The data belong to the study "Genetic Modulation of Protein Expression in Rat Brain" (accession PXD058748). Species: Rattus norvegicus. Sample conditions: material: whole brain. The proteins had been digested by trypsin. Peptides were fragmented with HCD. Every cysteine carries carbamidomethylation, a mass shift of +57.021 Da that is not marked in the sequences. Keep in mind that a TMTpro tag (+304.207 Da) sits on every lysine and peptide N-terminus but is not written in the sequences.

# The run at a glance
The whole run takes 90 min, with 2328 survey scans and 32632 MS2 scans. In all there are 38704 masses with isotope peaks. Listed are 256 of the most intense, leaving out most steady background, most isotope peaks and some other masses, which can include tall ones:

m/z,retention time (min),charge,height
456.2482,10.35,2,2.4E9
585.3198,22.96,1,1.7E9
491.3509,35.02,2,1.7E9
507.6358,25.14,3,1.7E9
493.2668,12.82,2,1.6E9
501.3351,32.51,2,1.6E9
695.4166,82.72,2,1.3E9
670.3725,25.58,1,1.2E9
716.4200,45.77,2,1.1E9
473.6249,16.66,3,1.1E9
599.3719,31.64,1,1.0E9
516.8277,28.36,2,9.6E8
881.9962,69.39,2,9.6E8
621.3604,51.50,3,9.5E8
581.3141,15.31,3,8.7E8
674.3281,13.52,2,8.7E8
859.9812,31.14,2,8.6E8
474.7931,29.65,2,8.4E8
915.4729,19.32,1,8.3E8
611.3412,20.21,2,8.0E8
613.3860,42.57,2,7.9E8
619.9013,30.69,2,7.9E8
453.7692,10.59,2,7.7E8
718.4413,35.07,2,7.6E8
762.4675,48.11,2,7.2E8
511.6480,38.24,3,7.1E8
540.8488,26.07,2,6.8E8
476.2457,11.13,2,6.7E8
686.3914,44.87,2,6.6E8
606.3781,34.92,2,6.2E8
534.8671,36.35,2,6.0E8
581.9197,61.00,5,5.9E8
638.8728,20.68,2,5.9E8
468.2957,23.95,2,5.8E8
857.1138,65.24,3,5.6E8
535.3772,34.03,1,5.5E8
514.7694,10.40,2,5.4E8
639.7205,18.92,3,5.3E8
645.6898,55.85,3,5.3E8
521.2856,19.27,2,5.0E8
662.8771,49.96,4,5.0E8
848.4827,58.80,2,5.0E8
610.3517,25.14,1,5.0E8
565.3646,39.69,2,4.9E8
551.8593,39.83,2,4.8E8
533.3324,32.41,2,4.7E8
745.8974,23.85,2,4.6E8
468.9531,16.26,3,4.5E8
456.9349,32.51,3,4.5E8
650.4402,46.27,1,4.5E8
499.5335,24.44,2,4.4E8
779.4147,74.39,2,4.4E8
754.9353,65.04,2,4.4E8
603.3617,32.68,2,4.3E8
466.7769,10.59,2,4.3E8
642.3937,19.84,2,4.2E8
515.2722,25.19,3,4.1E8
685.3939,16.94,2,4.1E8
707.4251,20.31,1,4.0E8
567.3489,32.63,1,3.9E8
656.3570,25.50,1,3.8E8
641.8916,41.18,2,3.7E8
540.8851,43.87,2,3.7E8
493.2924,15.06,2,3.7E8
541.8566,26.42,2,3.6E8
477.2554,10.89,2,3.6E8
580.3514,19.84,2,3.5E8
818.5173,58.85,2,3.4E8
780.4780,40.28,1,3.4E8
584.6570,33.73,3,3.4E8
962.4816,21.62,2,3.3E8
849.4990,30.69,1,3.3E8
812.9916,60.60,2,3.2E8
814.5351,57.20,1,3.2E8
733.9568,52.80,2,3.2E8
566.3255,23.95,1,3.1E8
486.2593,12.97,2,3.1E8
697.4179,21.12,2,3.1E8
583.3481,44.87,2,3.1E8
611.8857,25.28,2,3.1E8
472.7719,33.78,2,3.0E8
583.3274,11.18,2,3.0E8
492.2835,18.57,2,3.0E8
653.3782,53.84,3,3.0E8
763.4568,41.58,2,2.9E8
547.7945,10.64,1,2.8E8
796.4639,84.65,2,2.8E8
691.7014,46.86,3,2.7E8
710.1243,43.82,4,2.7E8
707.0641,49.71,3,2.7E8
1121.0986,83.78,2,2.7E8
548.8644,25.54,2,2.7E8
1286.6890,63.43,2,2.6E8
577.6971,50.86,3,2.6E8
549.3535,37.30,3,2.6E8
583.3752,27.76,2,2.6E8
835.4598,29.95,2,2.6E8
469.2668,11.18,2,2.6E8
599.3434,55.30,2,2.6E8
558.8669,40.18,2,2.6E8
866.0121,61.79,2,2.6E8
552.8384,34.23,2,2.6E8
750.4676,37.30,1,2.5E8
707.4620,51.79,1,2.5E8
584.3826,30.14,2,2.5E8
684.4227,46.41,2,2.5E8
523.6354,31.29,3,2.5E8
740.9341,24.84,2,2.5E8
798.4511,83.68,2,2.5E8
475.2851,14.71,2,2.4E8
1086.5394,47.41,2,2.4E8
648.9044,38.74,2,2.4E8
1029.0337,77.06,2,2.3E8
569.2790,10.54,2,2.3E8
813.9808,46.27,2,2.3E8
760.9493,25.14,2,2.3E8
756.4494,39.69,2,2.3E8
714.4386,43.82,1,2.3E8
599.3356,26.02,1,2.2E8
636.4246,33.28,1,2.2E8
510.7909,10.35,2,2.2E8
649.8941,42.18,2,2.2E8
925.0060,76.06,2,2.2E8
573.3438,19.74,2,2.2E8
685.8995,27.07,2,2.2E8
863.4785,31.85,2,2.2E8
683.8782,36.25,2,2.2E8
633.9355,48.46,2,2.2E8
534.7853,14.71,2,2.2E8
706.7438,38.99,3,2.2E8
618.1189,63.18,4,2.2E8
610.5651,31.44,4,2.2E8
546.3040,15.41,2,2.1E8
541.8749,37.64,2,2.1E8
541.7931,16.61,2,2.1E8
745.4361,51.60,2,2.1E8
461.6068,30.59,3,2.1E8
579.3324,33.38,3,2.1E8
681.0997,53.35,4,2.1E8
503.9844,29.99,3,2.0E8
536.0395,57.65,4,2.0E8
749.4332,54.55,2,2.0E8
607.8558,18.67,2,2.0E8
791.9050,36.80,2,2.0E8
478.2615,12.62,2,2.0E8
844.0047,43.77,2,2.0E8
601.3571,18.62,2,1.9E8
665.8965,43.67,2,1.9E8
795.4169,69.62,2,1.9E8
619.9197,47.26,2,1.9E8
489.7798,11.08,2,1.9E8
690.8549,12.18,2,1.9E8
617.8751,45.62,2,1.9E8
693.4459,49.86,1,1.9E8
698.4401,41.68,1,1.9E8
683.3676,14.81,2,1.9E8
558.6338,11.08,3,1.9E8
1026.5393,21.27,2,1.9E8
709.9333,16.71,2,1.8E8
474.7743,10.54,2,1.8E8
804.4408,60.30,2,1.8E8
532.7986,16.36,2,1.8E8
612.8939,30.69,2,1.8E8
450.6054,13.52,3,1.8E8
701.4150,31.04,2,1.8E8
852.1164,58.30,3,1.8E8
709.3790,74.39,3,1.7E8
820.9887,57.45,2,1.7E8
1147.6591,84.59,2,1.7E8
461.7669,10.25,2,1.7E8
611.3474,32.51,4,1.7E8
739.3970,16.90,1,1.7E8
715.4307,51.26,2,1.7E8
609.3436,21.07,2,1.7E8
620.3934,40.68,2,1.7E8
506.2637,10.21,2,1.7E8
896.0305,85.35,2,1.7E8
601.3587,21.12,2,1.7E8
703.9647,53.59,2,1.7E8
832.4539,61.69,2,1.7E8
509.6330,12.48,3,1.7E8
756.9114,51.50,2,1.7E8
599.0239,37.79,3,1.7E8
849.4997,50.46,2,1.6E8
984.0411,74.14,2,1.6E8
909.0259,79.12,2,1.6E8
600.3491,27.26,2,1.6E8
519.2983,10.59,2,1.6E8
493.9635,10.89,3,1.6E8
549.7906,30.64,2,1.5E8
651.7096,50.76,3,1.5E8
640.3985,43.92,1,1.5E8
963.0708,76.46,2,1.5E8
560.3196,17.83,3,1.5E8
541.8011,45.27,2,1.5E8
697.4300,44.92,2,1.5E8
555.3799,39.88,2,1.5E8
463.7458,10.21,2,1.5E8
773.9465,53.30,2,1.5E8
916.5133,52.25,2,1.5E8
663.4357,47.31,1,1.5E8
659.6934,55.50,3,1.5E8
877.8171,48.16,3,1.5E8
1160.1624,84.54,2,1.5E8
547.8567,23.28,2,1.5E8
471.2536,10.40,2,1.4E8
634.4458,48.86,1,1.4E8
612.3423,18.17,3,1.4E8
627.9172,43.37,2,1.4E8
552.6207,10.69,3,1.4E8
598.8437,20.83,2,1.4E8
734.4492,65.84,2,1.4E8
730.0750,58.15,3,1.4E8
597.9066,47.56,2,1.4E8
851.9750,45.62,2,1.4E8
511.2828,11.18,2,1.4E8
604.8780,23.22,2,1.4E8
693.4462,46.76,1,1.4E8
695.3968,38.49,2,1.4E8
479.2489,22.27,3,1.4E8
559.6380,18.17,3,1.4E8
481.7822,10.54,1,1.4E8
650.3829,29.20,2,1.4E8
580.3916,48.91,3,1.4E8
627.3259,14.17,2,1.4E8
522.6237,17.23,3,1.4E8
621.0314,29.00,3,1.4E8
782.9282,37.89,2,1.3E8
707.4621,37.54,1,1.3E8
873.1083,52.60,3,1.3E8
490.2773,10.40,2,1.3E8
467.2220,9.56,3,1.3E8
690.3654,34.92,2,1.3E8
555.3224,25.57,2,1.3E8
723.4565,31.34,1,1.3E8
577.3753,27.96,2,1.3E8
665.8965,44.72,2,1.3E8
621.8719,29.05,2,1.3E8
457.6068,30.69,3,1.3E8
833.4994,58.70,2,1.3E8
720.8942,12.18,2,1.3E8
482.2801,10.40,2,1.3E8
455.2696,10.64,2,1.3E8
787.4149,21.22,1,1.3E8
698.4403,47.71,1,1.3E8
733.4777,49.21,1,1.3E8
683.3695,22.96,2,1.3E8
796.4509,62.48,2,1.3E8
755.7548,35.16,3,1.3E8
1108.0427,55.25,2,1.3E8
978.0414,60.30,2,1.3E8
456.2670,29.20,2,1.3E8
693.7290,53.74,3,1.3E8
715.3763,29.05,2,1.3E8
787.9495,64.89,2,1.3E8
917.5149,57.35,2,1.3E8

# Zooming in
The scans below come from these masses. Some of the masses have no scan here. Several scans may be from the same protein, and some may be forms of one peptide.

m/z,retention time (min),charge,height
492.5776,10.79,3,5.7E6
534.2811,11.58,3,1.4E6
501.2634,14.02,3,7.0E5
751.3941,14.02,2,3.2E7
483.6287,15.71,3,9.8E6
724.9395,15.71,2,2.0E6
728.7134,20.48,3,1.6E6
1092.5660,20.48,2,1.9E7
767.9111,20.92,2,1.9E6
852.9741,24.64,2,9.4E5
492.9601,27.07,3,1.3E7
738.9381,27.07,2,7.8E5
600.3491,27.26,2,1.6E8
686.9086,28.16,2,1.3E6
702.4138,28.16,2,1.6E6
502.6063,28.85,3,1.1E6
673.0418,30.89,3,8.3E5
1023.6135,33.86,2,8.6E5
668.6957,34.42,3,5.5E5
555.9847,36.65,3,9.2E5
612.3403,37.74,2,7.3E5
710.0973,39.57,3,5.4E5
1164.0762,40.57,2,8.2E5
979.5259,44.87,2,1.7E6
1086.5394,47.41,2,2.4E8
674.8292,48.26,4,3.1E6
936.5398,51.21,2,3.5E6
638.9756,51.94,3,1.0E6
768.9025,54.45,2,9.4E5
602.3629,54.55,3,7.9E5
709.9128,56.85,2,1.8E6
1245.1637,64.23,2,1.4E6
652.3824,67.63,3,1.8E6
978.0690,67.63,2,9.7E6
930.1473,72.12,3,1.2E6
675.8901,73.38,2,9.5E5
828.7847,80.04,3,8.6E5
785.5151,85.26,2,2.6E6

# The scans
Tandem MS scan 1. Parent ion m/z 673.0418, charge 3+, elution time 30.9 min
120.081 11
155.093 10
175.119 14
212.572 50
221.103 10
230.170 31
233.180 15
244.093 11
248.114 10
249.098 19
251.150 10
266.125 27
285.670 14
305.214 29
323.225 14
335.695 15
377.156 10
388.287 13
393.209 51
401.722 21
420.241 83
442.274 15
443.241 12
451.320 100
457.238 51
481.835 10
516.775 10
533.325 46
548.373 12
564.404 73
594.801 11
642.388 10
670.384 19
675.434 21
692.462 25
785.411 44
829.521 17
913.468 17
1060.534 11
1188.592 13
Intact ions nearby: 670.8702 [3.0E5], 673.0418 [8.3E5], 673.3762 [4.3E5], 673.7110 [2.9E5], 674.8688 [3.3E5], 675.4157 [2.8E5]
Possible sequences:
1. DLHDQFQHQLK: 99%
From: Vacuolar protein sorting-associated protein 11 homolog (Vps11, D3ZTB4)
Peak identities:
y1 451.32
y2 564.40
y3 692.46
y4 829.52
b1 420.24
b2 533.33
b3 670.38
b3(2+) 335.70
b4 785.41
b4(2+) 393.21
b5 913.47
b5(2+) 457.24
b6 1060.53
b7 1188.59
b7(2+) 594.80
y3-NH3 675.43
a3 642.39
int. DQ 244.09
int. LH 251.15
int. QH 266.13
F immonium 120.08
whole tag 305.21

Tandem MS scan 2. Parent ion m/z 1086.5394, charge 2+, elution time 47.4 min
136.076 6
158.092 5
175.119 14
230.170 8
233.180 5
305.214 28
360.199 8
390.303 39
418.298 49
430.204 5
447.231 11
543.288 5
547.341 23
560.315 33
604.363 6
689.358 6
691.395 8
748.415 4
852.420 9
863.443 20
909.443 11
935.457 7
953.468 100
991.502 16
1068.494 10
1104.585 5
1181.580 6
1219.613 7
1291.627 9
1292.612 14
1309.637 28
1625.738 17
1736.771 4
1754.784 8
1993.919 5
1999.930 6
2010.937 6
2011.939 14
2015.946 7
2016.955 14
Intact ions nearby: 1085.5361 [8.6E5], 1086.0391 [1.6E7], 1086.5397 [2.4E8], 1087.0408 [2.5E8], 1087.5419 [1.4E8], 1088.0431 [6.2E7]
Possible sequences:
1. IEGSGDQIDTYELSGGAR: 99%
From: Dynamin-1 (Dnm1, P21575)
Peak identities:
y1 175.12
y4 360.20
y5 447.23
y6 560.32
y7 689.36
y8 852.42
y9 953.47
y10 1068.49
y11 1181.58
y12 1309.64
y16 1625.74
y17 1754.78
b1 418.30
b2 547.34
b3 604.36
b4 691.40
b5 748.42
b6 863.44
b7 991.50
b8 1104.59
b9 1219.61
y1-NH3 158.09
y5-NH3 430.20
y6-NH3 543.29
y9-H2O 935.46
y12-H2O 1291.63
y12-NH3 1292.61
y17-H2O 1736.77
a1 390.30
Y immonium 136.08
whole tag 305.21

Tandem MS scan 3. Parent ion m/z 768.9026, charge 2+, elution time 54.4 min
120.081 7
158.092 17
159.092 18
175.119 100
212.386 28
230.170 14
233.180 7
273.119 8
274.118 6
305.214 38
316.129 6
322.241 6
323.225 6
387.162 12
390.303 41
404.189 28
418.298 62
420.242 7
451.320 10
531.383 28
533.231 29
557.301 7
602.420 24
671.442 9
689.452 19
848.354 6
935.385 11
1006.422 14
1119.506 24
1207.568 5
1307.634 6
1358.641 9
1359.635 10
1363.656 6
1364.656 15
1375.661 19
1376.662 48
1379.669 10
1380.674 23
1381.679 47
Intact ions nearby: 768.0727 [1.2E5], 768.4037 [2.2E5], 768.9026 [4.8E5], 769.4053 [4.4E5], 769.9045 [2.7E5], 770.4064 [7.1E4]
Possible sequences:
1. ILASWEENDR: 99%
From: Protein phosphatase 6, regulatory subunit 1 (Ppp6r1, A0ABK0LTU6)
Peak identities:
y1 175.12
y3 404.19
y4 533.23
y6 848.35
y7 935.39
y8 1006.42
y9 1119.51
b1 418.30
b2 531.38
b3 602.42
b4 689.45
y1-NH3 158.09
y2-NH3 273.12
y3-NH3 387.16
b4-H2O 671.44
a1 390.30
int. SW 274.12
int. WE 316.13
W immonium 159.09
whole tag 305.21

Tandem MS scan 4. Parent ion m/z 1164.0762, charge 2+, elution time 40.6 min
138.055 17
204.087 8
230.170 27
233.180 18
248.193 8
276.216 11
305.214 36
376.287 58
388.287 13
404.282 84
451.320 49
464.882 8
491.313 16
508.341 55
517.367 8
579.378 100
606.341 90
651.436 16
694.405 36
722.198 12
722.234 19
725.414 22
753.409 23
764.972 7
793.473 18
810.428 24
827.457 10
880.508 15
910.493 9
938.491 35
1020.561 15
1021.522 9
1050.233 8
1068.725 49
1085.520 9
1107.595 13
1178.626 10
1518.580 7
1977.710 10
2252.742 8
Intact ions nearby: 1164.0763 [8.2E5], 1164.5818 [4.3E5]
Possible sequences:
1. VSDFGQM[Oxidation]ASGM[Oxidation]SVDAGK: 99%
From: Microtubule-associated protein 2 (Map2, P15146)
Peak identities:
y1 451.32
y2 508.34
y3 579.38
y4 694.41
y5 793.47
y6 880.51
b1 404.28
b2 491.31
b3 606.34
b4 753.41
b5 810.43
b6 938.49
b7 1085.52
y8-CH4SO 1020.56
y9-CH4SO 1107.60
y10-CH4SO 1178.63
b7-CH4SO 1021.52
a1 376.29
a4 725.41
a6 910.49
whole tag 305.21

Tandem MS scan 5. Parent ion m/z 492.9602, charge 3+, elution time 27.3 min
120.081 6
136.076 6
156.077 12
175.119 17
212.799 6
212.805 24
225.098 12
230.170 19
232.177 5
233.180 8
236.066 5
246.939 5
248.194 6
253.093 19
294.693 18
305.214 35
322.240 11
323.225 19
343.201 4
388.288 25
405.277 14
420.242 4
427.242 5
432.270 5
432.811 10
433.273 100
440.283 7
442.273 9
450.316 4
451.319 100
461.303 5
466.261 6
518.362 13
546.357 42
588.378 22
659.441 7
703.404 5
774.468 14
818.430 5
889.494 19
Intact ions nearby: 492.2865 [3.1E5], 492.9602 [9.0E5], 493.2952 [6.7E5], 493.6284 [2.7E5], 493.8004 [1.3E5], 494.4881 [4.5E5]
Possible sequences:
1. QLLDDHK: 99%
From: Branched-chain alpha-ketoacid dehydrogenase kinase (Bckdk, Q00972)
Peak identities:
y1 451.32
y2 588.38
y2(2+) 294.69
y3 703.40
y4 818.43
y5(2+) 466.26
b1 433.27
b2 546.36
b3 659.44
b4 774.47
b5 889.49
y3-H2O(2+) 343.20
a1 405.28
a2 518.36
int. DH-CO 225.10
int. DH 253.09
whole tag 305.21

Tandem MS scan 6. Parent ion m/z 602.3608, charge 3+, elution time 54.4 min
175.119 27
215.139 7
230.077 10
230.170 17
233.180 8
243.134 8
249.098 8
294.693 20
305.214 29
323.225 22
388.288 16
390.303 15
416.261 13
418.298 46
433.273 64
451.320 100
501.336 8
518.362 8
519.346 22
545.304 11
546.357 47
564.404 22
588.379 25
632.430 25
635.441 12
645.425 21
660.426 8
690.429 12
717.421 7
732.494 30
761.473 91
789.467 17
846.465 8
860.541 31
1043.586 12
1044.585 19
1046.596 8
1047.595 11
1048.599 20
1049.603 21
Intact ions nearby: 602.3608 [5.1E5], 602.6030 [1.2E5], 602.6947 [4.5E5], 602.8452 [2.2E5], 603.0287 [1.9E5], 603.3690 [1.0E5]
Possible sequences:
1. ITLEVVEEHK: 99%
From: Sema domain, immunoglobulin domain (Ig), short basic domain, secreted, (Semaphorin) 3E (Predicted) (Sema3e, A6K5F8)
Peak identities:
y1 451.32
y2 588.38
y2(2+) 294.69
y3 717.42
y4 846.47
b1 418.30
b2 519.35
b3 632.43
b4 761.47
b5 860.54
b2-H2O 501.34
a1 390.30
int. TL 215.14
int. LE 243.13
whole tag 305.21

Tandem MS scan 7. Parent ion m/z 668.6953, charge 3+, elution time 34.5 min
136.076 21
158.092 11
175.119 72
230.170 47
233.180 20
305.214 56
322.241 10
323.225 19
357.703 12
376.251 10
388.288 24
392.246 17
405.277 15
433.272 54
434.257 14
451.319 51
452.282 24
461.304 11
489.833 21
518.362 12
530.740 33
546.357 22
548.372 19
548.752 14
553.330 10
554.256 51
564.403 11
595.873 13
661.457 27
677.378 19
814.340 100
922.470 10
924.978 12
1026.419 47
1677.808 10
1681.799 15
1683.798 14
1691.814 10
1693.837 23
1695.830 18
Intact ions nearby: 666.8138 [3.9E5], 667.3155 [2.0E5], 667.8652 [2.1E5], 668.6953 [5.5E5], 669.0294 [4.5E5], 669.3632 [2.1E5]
Possible sequences:
1. QIKPDMESYER: 90%
From: Pre-mRNA-splicing factor SYF2 (Syf2, Q4QRB2)
Peak identities:
y1 175.12
y4 554.26
y6 814.34
y8 1026.42
b1 433.27
b2 546.36
b3(2+) 489.83
b5(2+) 595.87
y1-NH3 158.09
a1 405.28
a2 518.36
Y immonium 136.08
whole tag 305.21

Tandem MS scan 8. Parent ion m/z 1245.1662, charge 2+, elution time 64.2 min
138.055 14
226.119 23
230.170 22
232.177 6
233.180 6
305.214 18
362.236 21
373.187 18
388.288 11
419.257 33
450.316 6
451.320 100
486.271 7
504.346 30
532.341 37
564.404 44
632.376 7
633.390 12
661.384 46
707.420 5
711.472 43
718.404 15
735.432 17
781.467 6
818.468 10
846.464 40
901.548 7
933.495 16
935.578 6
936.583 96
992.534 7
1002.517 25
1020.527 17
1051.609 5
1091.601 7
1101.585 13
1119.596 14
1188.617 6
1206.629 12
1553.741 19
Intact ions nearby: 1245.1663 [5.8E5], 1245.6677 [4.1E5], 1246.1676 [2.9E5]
Possible sequences:
1. GGLEGQSSVSMTDPQFLK: 99%
From: Leucine-rich repeat-containing protein 7 (Lrrc7, P70587)
Peak identities:
y1 451.32
y2 564.40
y3 711.47
y5 936.58
y6 1051.61
b1 362.24
b2 419.26
b3 532.34
b4 661.38
b5 718.40
b6 846.46
b7 933.50
b8 1020.53
b9 1119.60
b10 1206.63
b13 1553.74
b8-H2O 1002.52
b9-H2O 1101.59
b10-H2O 1188.62
a3 504.35
a4 633.39
a6 818.47
a8 992.53
a9 1091.60
int. PQ 226.12
int. PQF 373.19
int. PQFL 486.27
whole tag 305.21

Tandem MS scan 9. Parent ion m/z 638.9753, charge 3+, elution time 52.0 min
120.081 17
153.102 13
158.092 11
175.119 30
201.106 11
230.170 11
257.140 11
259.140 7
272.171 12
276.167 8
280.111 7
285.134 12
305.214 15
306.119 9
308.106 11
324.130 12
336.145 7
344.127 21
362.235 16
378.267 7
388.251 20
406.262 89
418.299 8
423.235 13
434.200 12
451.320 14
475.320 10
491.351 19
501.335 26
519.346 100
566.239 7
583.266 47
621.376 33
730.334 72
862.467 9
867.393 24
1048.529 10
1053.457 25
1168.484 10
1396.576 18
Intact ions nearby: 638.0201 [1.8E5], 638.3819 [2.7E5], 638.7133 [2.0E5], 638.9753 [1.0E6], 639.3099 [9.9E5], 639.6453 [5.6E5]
Possible sequences:
1. TIPMDGEHFCFTR: 99%
From: Aldehyde dehydrogenase X, mitochondrial (Aldh1b1, Q66HF8)
Peak identities:
y1 175.12
y2 276.17
y3 423.24
y4 583.27
y5 730.33
y6 867.39
y6(2+) 434.20
y8 1053.46
y9 1168.48
y11 1396.58
b1 406.26
b2 519.35
b5 862.47
b7 1048.53
y1-NH3 158.09
y2-NH3 259.14
y4-NH3 566.24
b2-H2O 501.34
a1 378.27
a2 491.35
int. HF-CO 257.14
int. FC-CO 280.11
int. HF 285.13
int. GEH-H2O 306.12
int. FC 308.11
int. GEH 324.13
int. PMD 344.13
F immonium 120.08
whole tag 305.21

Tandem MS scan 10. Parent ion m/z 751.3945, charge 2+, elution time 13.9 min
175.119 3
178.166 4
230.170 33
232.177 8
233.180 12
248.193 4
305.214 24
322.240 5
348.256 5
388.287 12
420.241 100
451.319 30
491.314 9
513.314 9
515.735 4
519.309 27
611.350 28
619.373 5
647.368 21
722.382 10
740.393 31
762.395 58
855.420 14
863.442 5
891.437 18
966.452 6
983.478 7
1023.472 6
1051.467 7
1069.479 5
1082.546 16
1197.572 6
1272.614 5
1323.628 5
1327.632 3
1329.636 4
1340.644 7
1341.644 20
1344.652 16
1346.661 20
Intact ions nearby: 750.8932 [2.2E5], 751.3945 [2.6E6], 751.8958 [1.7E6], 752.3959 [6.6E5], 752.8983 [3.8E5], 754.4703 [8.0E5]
Possible sequences:
1. DVQDECK: 99%
From: Oxaloacetate tautomerase FAHD1, mitochondrial (Fahd1, Q6AYQ8)
Peak identities:
y1 451.32
y2 611.35
y3 740.39
y4 855.42
y5 983.48
y6 1082.55
b1 420.24
b2 519.31
b3 647.37
b4 762.40
b5 891.44
b6 1051.47
y3-H2O 722.38
y5-NH3 966.45
a2 491.31
a3 619.37
a5 863.44
a6 1023.47
whole tag 305.21

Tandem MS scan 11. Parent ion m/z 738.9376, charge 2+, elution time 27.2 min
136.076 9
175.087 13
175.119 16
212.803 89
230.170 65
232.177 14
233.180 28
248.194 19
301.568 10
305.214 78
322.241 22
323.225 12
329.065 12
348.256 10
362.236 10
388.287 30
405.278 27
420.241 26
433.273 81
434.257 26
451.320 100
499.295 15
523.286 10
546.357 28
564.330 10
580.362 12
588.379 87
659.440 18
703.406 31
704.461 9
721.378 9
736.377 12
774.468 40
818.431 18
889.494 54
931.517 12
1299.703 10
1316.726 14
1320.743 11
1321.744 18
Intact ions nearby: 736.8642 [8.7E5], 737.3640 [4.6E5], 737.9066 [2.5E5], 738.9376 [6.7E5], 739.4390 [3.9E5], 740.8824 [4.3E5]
Same neutral mass as scan 5, at another charge and at about the same time. Shared peaks include scan 5's b2, b3, b4, b5, y1, y2, y3 and y4.
Possible sequences:
1. QLLDDHK: 99%
From: Branched-chain alpha-ketoacid dehydrogenase kinase (Bckdk, Q00972)
Peak identities:
y1 451.32
y2 588.38
y3 703.41
y4 818.43
y5 931.52
b1 433.27
b2 546.36
b3 659.44
b4 774.47
b5 889.49
a1 405.28
whole tag 305.21

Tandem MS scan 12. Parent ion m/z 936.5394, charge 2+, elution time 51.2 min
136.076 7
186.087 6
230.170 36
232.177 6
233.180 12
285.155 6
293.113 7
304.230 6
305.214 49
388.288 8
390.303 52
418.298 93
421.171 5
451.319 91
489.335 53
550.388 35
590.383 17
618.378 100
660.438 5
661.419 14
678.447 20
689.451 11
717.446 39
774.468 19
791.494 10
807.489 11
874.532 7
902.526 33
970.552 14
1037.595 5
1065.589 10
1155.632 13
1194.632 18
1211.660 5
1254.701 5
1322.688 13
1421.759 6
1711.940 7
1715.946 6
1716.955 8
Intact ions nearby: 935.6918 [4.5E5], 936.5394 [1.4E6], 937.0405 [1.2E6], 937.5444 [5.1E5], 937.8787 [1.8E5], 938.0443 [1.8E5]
Possible sequences:
1. LAEVGQYEQVK: 99%
From: CCR4-NOT transcription complex, subunit 1 (Cnot1, G3V7M0)
Peak identities:
y1 451.32
y2 550.39
y3 678.45
y4 807.49
y5 970.55
y7 1155.63
y8 1254.70
b1 418.30
b2 489.34
b3 618.38
b4 717.45
b5 774.47
b6 902.53
b7 1065.59
b8 1194.63
b9 1322.69
b10 1421.76
y3-H2O 660.44
y3-NH3 661.42
a1 390.30
a3 590.38
a4 689.45
a6 874.53
a7 1037.60
int. GQ 186.09
int. VGQ 285.16
int. YE 293.11
int. QYE 421.17
Y immonium 136.08
whole tag 305.21

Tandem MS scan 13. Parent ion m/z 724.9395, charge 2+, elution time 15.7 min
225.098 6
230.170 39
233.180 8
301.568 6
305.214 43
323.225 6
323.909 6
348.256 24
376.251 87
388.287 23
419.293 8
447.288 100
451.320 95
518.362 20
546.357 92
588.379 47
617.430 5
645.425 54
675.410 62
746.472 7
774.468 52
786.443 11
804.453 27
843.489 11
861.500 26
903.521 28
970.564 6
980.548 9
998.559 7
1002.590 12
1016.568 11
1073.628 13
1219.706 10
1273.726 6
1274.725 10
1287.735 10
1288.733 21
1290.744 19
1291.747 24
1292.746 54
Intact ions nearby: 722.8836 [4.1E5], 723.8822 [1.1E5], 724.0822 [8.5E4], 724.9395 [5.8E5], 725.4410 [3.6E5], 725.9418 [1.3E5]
Possible sequences:
1. AAVVESHK: 99%
From: Glutathione reductase (Gsr, A0A8I6A0A3)
Peak identities:
y1 451.32
y2 588.38
y3 675.41
y4 804.45
y5 903.52
y6 1002.59
y7 1073.63
b1 376.25
b2 447.29
b3 546.36
b4 645.43
b5 774.47
b6 861.50
b7 998.56
y4-H2O 786.44
b6-H2O 843.49
b7-H2O 980.55
a1 348.26
a2 419.29
a3 518.36
a4 617.43
a5 746.47
a7 970.56
int. SH 225.10
whole tag 305.21

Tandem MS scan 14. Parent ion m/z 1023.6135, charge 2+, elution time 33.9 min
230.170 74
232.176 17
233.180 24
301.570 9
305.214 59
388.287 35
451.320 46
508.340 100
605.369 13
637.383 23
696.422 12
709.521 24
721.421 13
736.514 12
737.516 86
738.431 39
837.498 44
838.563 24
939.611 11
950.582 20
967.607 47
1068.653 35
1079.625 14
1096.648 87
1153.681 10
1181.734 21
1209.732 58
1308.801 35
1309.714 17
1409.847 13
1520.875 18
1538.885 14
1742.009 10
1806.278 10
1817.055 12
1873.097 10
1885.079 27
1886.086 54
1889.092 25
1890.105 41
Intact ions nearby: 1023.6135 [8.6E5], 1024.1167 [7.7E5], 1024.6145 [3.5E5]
Possible sequences:
1. KTEEIVTEGK: 99%
From: Acyl-coenzyme A diphosphatase NUDT19 (Nudt19, Q6AYD9)
Peak identities:
y1 451.32
y2 508.34
y3 637.38
y4 738.43
y5 837.50
y6 950.58
y7 1079.63
y9 1309.71
b1 737.52
b2 838.56
b3 967.61
b4 1096.65
b5 1209.73
b5(2+) 605.37
b6 1308.80
b7 1409.85
b8 1538.89
b7-H2O(2+) 696.42
b8-H2O 1520.88
a1 709.52
a3 939.61
a4 1068.65
a5 1181.73
whole tag 305.21

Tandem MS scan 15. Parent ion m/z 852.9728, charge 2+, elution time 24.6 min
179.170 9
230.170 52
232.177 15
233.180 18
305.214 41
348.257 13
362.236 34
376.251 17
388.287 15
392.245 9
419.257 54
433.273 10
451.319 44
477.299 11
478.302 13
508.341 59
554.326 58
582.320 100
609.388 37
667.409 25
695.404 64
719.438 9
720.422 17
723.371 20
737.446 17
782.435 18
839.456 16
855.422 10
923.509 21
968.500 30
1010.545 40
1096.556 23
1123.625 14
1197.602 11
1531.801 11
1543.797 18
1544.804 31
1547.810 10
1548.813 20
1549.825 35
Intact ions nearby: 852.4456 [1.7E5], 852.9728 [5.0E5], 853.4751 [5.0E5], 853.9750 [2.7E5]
Possible sequences:
1. GGYISGEQTGK: 99%
From: Peroxisomal acyl-coenzyme A oxidase 3 (Acox3, Q63448)
Peak identities:
y1 451.32
y2 508.34
y3 609.39
y4 737.45
y6 923.51
y7 1010.55
y8 1123.63
b1 362.24
b2 419.26
b3 582.32
b4 695.40
b5 782.44
b6 839.46
b7 968.50
b8 1096.56
b9 1197.60
y4-H2O 719.44
y4-NH3 720.42
a3 554.33
a4 667.41
whole tag 305.21

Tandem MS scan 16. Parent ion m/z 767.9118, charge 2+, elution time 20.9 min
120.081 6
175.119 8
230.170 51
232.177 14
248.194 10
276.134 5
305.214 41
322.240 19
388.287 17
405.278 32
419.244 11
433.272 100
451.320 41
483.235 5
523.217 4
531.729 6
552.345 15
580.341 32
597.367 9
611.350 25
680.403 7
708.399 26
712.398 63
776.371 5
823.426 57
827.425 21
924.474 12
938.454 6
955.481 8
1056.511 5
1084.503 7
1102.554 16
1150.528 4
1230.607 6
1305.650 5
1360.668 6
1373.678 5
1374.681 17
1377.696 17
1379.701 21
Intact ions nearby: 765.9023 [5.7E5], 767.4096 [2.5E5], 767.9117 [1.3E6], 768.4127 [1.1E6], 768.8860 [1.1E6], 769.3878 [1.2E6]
Possible sequences:
1. QFQDTCK: 99%
From: Serine/threonine-protein kinase TAO3 (Taok3, Q53UA7) (or a close relative)
Peak identities:
y1 451.32
y2 611.35
y3 712.40
y4 827.43
y5 955.48
y6 1102.55
b1 433.27
b2 580.34
b3 708.40
b4 823.43
b5 924.47
b6 1084.50
y5-NH3 938.45
a1 405.28
a2 552.35
a3 680.40
a6 1056.51
int. FQ 276.13
F immonium 120.08
whole tag 305.21

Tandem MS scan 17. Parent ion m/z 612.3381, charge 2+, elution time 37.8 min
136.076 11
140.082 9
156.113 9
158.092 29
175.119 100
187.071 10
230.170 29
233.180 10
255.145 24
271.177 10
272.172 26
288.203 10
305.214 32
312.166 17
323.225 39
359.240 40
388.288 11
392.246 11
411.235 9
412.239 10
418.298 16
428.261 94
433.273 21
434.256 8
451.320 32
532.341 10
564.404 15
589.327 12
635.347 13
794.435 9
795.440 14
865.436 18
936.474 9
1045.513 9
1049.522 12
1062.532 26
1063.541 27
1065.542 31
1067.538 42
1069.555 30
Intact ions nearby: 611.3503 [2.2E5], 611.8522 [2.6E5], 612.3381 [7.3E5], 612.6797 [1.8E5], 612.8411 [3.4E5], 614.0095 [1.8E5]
Possible sequences:
1. SGWTEALR: 99%
From: Threonylcarbamoyl-AMP synthase (Yrdc, Q499R4)
Peak identities:
y1 175.12
y2 288.20
y3 359.24
y5 589.33
b1 392.25
b3 635.35
b5 865.44
b6 936.47
y1-NH3 158.09
y2-NH3 271.18
whole tag 305.21

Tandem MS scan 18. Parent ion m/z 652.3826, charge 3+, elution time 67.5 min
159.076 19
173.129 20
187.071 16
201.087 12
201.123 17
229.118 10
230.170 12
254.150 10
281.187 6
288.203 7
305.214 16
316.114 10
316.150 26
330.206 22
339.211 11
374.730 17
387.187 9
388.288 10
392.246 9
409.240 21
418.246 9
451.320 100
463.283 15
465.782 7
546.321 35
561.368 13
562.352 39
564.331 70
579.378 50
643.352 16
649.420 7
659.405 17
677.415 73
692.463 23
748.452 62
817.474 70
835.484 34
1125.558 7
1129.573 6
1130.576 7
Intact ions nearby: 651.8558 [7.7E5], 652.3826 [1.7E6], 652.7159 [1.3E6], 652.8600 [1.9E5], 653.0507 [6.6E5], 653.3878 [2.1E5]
Possible sequences:
1. SATLASIDAELQK: 99%
From: Kinesin-1 heavy chain (Kif5b, Q2PQA9)
Peak identities:
y1 451.32
y2 579.38
y3 692.46
b1 392.25
b2 463.28
b3 564.33
b4 677.42
b5 748.45
b6 835.48
y2-H2O 561.37
y2-NH3 562.35
b3-H2O 546.32
b4-H2O 659.41
b6-H2O 817.47
a4 649.42
int. AS 159.08
int. SI-CO 173.13
int. DA 187.07
int. AE 201.09
int. SI 201.12
int. ID 229.12
int. DAE 316.11
int. SID 316.15
int. ASID 387.19
whole tag 305.21

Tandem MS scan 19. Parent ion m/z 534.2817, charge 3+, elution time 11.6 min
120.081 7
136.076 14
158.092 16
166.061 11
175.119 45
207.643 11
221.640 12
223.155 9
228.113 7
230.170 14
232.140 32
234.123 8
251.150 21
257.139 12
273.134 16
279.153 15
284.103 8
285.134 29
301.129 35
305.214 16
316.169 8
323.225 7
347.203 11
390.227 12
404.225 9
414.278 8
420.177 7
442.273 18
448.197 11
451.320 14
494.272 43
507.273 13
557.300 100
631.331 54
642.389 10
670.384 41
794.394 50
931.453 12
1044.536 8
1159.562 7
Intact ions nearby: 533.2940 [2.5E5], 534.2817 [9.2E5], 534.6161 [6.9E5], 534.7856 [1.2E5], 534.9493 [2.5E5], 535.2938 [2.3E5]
Possible sequences:
1. HDLHYHFTAR: 99%
From: Contactin-associated protein 1 (Cntnap1, P97846)
Peak identities:
y1 175.12
y3 347.20
y4 494.27
y5 631.33
y5(2+) 316.17
y6 794.39
y7 931.45
y8 1044.54
y9 1159.56
b1 442.27
b1(2+) 221.64
b2 557.30
b2(2+) 279.15
b3 670.38
b4(2+) 404.23
y1-NH3 158.09
a1 414.28
a3 642.39
int. LH-CO 223.16
int. LH 251.15
int. HF-CO 257.14
int. HY-CO 273.13
int. HF 285.13
int. HY 301.13
int. YHF 448.20
F immonium 120.08
Y immonium 136.08
whole tag 305.21

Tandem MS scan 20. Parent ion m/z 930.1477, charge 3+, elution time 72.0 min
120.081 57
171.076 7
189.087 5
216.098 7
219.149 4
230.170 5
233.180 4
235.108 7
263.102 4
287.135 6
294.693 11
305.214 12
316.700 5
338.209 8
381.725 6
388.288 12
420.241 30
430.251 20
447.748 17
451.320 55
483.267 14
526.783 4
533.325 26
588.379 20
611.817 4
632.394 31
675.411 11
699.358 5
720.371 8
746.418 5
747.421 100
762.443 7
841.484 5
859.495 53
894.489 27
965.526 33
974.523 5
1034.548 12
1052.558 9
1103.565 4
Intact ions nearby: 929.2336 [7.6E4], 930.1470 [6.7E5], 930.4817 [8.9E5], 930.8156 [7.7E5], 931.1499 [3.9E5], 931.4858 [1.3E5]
Possible sequences:
1. DLVDFASTSQAFVEDPSSHK: 99%
From: Calmin (Clmn, A0A8I5ZQ75)
Peak identities:
y1 451.32
y2 588.38
y2(2+) 294.69
y3 675.41
y3(2+) 338.21
y4 762.44
y4(2+) 381.73
y5 859.50
y5(2+) 430.25
y6 974.52
y7 1103.57
b1 420.24
b2 533.33
b3 632.39
b4 747.42
b5 894.49
b6 965.53
b7 1052.56
y5-H2O 841.48
b7-H2O 1034.55
int. ST-H2O 171.08
int. ST 189.09
int. SQ 216.10
int. DF-CO 235.11
int. DF 263.10
int. SQA 287.14
F immonium 120.08
whole tag 305.21

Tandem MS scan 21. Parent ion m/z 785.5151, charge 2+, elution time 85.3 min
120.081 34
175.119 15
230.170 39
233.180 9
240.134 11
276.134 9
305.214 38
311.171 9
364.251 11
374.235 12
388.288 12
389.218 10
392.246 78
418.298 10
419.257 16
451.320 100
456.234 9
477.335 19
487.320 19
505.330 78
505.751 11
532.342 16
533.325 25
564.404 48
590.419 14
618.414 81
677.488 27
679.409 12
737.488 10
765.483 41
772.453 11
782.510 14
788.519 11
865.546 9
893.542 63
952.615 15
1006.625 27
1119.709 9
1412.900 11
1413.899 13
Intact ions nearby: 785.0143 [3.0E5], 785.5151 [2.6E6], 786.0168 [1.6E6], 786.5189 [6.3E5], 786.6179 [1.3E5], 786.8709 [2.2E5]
Possible sequences:
1. SLLFQLLK: 99%
From: Cyclin-dependent kinase 5 (Cdk5, Q03114)
Peak identities:
y1 451.32
y2 564.40
y3 677.49
y5 952.62
b1 392.25
b2 505.33
b3 618.41
b4 765.48
b5 893.54
b6 1006.63
b7 1119.71
y4-NH3 788.52
b2-H2O 487.32
a1 364.25
a2 477.34
a3 590.42
a4 737.49
a5 865.55
int. FQ 276.13
int. LFQ 389.22
F immonium 120.08
whole tag 305.21

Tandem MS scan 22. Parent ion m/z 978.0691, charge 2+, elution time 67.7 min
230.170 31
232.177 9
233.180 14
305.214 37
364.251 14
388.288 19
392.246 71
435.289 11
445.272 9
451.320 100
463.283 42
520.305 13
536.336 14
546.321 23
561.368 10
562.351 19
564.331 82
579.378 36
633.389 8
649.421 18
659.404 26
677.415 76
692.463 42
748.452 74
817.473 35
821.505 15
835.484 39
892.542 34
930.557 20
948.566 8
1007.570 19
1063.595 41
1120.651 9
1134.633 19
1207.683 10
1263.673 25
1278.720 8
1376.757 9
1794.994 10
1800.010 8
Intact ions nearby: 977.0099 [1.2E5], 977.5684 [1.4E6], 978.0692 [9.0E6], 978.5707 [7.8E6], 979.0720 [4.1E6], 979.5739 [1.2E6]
The same neutral mass as scan 18, in a different charge state and at about the same time. Recurring here: scan 18's b2, b3, b4, b5, b6, y1, y2 and y3.
Possible sequences:
1. SATLASIDAELQK: 99%
From: Kinesin-1 heavy chain (Kif5b, Q2PQA9)
Peak identities:
y1 451.32
y2 579.38
y3 692.46
y4 821.51
y5 892.54
y6 1007.57
y7 1120.65
y8 1207.68
y9 1278.72
b1 392.25
b2 463.28
b3 564.33
b4 677.42
b5 748.45
b6 835.48
b7 948.57
b8 1063.60
b9 1134.63
b10 1263.67
b11 1376.76
y2-H2O 561.37
y2-NH3 562.35
b2-H2O 445.27
b3-H2O 546.32
b4-H2O 659.40
b6-H2O 817.47
b7-H2O 930.56
a1 364.25
a2 435.29
a3 536.34
a4 649.42
whole tag 305.21

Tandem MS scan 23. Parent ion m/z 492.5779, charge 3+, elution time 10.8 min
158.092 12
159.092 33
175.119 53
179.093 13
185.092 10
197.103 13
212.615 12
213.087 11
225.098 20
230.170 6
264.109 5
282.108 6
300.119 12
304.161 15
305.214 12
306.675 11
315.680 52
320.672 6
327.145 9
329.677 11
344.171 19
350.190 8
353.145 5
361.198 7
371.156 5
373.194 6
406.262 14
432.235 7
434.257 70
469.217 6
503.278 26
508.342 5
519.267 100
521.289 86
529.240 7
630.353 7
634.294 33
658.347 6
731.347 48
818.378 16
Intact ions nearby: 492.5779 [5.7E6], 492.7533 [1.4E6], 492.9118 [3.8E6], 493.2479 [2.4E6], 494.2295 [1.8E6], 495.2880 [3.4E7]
Possible sequences:
1. ESHSPDSAWR: 99%
From: Sorbin and SH3 domain containing 2 (Sorbs2, A0ABK0LBD9)
Peak identities:
y1 175.12
y2 361.20
y3 432.24
y4 519.27
y5 634.29
y6 731.35
y7 818.38
b1 434.26
b2 521.29
b3 658.35
b3(2+) 329.68
b4(2+) 373.19
y1-NH3 158.09
y2-NH3 344.17
y8-H2O(2+) 469.22
b2-H2O 503.28
b3-H2O(2+) 320.67
a1 406.26
a3 630.35
int. SP 185.09
int. SH-CO 197.10
int. PD 213.09
int. SH 225.10
int. SPD-H2O 282.11
int. SPD 300.12
int. PDSA 371.16
W immonium 159.09
whole tag 305.21

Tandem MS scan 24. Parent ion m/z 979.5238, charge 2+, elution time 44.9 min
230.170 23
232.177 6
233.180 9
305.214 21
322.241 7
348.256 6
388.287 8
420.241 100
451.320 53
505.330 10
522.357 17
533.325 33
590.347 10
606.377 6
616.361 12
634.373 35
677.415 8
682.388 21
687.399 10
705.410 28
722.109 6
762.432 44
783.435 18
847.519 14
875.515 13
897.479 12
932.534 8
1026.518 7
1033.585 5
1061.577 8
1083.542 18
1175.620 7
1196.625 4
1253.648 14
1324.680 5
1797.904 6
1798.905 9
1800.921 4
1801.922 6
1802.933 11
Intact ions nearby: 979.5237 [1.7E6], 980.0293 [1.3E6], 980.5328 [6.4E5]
Possible sequences:
1. DLTAGLGENTCAK: 90%
From: E3 ubiquitin-protein ligase (Ubr3, D4A7F0)
Peak identities:
y1 451.32
y2 522.36
y3 682.39
y4 783.44
y5 897.48
y6 1026.52
y7 1083.54
y8 1196.63
y9 1253.65
y10 1324.68
b1 420.24
b2 533.33
b3 634.37
b4 705.41
b5 762.43
b6 875.52
b7 932.53
b8 1061.58
b9 1175.62
b3-H2O 616.36
b4-H2O 687.40
a2 505.33
a3 606.38
a4 677.42
a6 847.52
a8 1033.59
whole tag 305.21

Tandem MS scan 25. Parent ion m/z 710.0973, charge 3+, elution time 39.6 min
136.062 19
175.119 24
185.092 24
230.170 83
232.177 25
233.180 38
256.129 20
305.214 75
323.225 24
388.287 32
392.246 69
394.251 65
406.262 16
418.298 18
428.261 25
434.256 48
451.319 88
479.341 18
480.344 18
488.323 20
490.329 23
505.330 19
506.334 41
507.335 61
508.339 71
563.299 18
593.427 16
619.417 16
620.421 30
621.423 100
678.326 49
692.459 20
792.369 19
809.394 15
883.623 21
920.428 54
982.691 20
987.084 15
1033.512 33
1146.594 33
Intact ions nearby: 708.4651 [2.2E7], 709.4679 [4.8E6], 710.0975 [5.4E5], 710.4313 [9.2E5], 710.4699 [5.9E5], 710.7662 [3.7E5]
Possible sequences:
1. EEDNQLIVKK: 99%
From: CD82 antigen (Cd82, O70352)
Peak identities:
y1 451.32
y2 883.62
y3 982.69
b1 434.26
b2 563.30
b3 678.33
b4 792.37
b5 920.43
b6 1033.51
b7 1146.59
a1 406.26
whole tag 305.21

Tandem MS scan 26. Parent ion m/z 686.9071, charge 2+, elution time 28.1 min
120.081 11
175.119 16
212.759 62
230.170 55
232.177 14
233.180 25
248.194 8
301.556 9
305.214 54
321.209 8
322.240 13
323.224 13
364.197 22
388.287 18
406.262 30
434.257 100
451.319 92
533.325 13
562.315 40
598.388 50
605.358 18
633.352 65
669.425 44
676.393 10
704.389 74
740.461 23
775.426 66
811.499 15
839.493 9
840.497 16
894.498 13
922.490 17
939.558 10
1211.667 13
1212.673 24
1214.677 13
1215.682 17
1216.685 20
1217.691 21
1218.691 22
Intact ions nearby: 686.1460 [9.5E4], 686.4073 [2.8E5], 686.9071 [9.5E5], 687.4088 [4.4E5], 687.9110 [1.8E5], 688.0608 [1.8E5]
Possible sequences:
1. EQAAAFK: 99%
From: ATP-dependent RNA helicase DHX29 (Dhx29, D3ZHW0)
Peak identities:
y1 451.32
y2 598.39
y3 669.43
y4 740.46
y5 811.50
y6 939.56
b1 434.26
b2 562.32
b3 633.35
b4 704.39
b5 775.43
b6 922.49
a1 406.26
a3 605.36
a4 676.39
a6 894.50
F immonium 120.08
whole tag 305.21

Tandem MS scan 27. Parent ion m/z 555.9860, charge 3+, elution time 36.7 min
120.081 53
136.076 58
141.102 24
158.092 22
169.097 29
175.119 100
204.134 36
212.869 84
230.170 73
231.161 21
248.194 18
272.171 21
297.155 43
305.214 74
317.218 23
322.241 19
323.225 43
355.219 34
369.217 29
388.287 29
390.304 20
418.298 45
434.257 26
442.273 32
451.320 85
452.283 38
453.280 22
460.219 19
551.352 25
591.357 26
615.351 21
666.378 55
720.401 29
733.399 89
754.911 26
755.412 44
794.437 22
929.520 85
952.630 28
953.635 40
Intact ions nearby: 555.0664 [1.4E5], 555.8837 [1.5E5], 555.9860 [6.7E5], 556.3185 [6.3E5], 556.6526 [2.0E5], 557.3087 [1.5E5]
Possible sequences:
1. RFEPVPAQYVR: 99%
From: Neuropilin-2 (Nrp2, O35276)
Peak identities:
y1 175.12
y6 733.40
y8 929.52
b1(2+) 231.16
b3(2+) 369.22
b8(2+) 615.35
y1-NH3 158.09
b2-NH3 591.36
b3-NH3 720.40
int. PAQ 297.16
int. PAQY 460.22
F immonium 120.08
Y immonium 136.08
whole tag 305.21

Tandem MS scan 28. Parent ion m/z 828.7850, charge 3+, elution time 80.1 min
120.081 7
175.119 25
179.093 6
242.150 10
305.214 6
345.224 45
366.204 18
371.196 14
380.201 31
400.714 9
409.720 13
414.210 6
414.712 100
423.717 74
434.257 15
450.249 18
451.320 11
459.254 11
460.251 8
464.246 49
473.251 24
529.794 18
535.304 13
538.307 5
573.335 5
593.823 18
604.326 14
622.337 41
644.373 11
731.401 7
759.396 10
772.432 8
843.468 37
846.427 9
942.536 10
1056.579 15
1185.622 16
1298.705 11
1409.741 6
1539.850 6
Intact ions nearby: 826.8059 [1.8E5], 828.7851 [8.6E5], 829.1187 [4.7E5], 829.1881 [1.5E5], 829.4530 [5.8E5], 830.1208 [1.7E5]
Possible sequences:
1. ETSHSVLQLENVAQALDAVR: 99%
From: FYVE and coiled-coil domain-containing protein 1 (Fyco1, D3Z9D2)
Peak identities:
y1 175.12
y3 345.22
y4 460.25
y5 573.34
y6 644.37
y7 772.43
y8 843.47
y9 942.54
y10 1056.58
y11 1185.62
y12 1298.71
y14 1539.85
b1 434.26
b2 535.30
b3 622.34
b4 759.40
b4(2+) 380.20
b5 846.43
b5(2+) 423.72
b6(2+) 473.25
b7(2+) 529.79
b8(2+) 593.82
y13-NH3 1409.74
b3-H2O 604.33
b4-H2O(2+) 371.20
b5-H2O(2+) 414.71
b6-H2O(2+) 464.25
a4 731.40
int. LQ 242.15
whole tag 305.21

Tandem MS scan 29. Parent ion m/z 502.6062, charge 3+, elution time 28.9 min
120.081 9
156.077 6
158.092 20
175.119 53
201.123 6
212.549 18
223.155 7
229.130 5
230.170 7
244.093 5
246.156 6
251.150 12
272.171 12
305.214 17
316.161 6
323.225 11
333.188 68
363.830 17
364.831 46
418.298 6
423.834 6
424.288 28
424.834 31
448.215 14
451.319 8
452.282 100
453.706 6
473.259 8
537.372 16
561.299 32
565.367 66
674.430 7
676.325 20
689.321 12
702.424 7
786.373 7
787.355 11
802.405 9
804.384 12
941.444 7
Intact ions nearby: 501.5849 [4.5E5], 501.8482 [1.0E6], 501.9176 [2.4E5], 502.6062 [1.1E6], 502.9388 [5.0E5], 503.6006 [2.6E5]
Possible sequences:
1. FLHQDIDSAR: 99%
From: Cation-independent mannose-6-phosphate receptor (Igf2r, G3V824)
Peak identities:
y1 175.12
y2 246.16
y3 333.19
y4 448.22
y5 561.30
y6 676.33
y7 804.38
y8 941.44
b1 452.28
b2 565.37
b3 702.42
b5(2+) 473.26
y1-NH3 158.09
y2-NH3 229.13
y3-NH3 316.16
y7-H2O 786.37
y7-NH3 787.36
a1 424.29
a2 537.37
a3 674.43
int. LH-CO 223.16
int. QD 244.09
int. LH 251.15
F immonium 120.08
whole tag 305.21

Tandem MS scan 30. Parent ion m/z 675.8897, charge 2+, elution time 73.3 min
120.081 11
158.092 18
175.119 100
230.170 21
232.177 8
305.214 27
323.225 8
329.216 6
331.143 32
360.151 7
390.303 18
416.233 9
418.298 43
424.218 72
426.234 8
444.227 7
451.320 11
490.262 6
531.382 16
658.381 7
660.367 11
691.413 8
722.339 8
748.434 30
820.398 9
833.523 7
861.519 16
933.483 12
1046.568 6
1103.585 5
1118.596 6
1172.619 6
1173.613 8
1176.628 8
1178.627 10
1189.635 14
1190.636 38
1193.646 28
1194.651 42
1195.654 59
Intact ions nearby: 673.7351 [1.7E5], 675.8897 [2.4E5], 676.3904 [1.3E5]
Possible sequences:
1. LLCGLLSDR: 99%
From: Macrophage migration inhibitory factor (Mif, P30904)
Peak identities:
y1 175.12
y4 490.26
y6 660.37
y7 820.40
y8 933.48
b1 418.30
b2 531.38
b3 691.41
b4 748.43
b5 861.52
y1-NH3 158.09
y3-NH3 360.15
a1 390.30
a5 833.52
int. LCG 331.14
int. LCGL 444.23
whole tag 305.21

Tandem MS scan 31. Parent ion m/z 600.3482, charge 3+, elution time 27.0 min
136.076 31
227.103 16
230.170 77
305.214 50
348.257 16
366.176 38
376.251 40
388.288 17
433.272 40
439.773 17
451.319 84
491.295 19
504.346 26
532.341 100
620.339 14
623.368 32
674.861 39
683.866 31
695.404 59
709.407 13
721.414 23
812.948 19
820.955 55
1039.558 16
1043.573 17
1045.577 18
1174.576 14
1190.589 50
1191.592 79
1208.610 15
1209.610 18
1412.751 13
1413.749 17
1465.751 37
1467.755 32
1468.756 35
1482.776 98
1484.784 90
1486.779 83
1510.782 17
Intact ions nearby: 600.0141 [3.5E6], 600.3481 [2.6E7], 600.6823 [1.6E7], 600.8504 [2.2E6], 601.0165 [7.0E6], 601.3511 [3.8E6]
Possible sequences:
1. AGVYPERVGDK: 95%
From: Dynamin-1 (Dnm1, P21575)
Peak identities:
y1 451.32
y3 623.37
y5(2+) 439.77
b1 376.25
b2 433.27
b3 532.34
b4 695.40
b10(2+) 674.86
a1 348.26
a3 504.35
Y immonium 136.08
whole tag 305.21

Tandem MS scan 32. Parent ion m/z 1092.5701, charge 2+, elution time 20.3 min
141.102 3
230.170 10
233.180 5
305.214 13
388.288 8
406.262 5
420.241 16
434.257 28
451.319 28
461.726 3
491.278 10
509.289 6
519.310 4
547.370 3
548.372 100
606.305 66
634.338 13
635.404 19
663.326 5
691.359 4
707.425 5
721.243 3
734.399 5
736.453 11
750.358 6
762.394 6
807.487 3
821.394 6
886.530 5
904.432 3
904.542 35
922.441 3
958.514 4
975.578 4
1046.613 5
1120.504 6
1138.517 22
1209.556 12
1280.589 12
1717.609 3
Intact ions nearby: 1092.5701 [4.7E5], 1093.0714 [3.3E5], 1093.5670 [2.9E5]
Possible sequences:
1. EGDGSATTDAAPATSPK: 99%
From: Neuromodulin (Gap43, P07936)
Peak identities:
y1 451.32
y2 548.37
y3 635.40
y4 736.45
y5 807.49
y6 904.54
y7 975.58
y8 1046.61
b1 434.26
b2 491.28
b3 606.31
b4 663.33
b5 750.36
b6 821.39
b7 922.44
b9 1138.52
b10 1209.56
b11 1280.59
y6-H2O 886.53
b7-H2O 904.43
b9-H2O 1120.50
a1 406.26
whole tag 305.21

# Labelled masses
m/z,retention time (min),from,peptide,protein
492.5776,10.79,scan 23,ESHSPDSAWR,Sorbs2
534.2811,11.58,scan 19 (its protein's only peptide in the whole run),HDLHYHFTAR,Cntnap1 (rests on one peptide)
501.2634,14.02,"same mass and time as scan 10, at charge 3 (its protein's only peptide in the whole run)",DVQDECK,Fahd1 (rests on one peptide)
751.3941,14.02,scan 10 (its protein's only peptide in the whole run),DVQDECK,Fahd1 (rests on one peptide)
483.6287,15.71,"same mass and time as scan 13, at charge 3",AAVVESHK,Gsr
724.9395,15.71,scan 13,AAVVESHK,Gsr
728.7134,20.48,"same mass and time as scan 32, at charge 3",EGDGSATTDAAPATSPK,Gap43
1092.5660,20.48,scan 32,EGDGSATTDAAPATSPK,Gap43
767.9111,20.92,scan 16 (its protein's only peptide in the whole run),QFQDTCK,Taok3 (or a close relative) (rests on one peptide)
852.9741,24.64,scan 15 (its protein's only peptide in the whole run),GGYISGEQTGK,Acox3 (rests on one peptide)
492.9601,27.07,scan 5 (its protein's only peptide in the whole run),QLLDDHK,Bckdk (rests on one peptide)
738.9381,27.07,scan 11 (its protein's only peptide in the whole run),QLLDDHK,Bckdk (rests on one peptide)
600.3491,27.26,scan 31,AGVYPERVGDK,Dnm1
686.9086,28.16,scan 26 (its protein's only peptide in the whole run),EQAAAFK,Dhx29 (rests on one peptide)
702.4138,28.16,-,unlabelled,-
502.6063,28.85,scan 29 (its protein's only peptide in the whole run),FLHQDIDSAR,Igf2r (rests on one peptide)
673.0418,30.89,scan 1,DLHDQFQHQLK,Vps11
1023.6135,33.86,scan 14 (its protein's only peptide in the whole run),KTEEIVTEGK,Nudt19 (rests on one peptide)
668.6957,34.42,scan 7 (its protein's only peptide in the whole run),QIKPDMESYER,Syf2 (rests on one peptide)
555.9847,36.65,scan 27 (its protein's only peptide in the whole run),RFEPVPAQYVR,Nrp2 (rests on one peptide)
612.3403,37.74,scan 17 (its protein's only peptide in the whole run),SGWTEALR,Yrdc (rests on one peptide)
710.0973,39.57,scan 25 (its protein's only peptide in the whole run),EEDNQLIVKK,Cd82 (rests on one peptide)
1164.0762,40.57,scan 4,VSDFGQM[Oxidation]ASGM[Oxidation]SVDAGK,Map2
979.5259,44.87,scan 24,DLTAGLGENTCAK,Ubr3
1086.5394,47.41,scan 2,IEGSGDQIDTYELSGGAR,Dnm1
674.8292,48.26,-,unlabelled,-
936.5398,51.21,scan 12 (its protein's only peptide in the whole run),LAEVGQYEQVK,Cnot1 (rests on one peptide)
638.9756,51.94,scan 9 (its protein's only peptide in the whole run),TIPMDGEHFCFTR,Aldh1b1 (rests on one peptide)
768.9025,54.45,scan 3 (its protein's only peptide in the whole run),ILASWEENDR,Ppp6r1 (rests on one peptide)
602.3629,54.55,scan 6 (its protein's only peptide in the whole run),ITLEVVEEHK,Sema3e (rests on one peptide)
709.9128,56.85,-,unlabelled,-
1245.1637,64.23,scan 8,GGLEGQSSVSMTDPQFLK,Lrrc7
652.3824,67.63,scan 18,SATLASIDAELQK,Kif5b
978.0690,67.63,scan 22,SATLASIDAELQK,Kif5b
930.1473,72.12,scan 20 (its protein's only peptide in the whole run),DLVDFASTSQAFVEDPSSHK,Clmn (rests on one peptide)
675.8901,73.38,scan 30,LLCGLLSDR,Mif
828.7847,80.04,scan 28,ETSHSVLQLENVAQALDAVR,Fyco1
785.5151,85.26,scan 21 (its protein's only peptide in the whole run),SLLFQLLK,Cdk5 (rests on one peptide)

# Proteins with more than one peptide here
- Scans 2 and 31: 2 peptides of Dynamin-1 (Dnm1, P21575). These scans cover residues 344-361 and 623-633 of its 864 residues.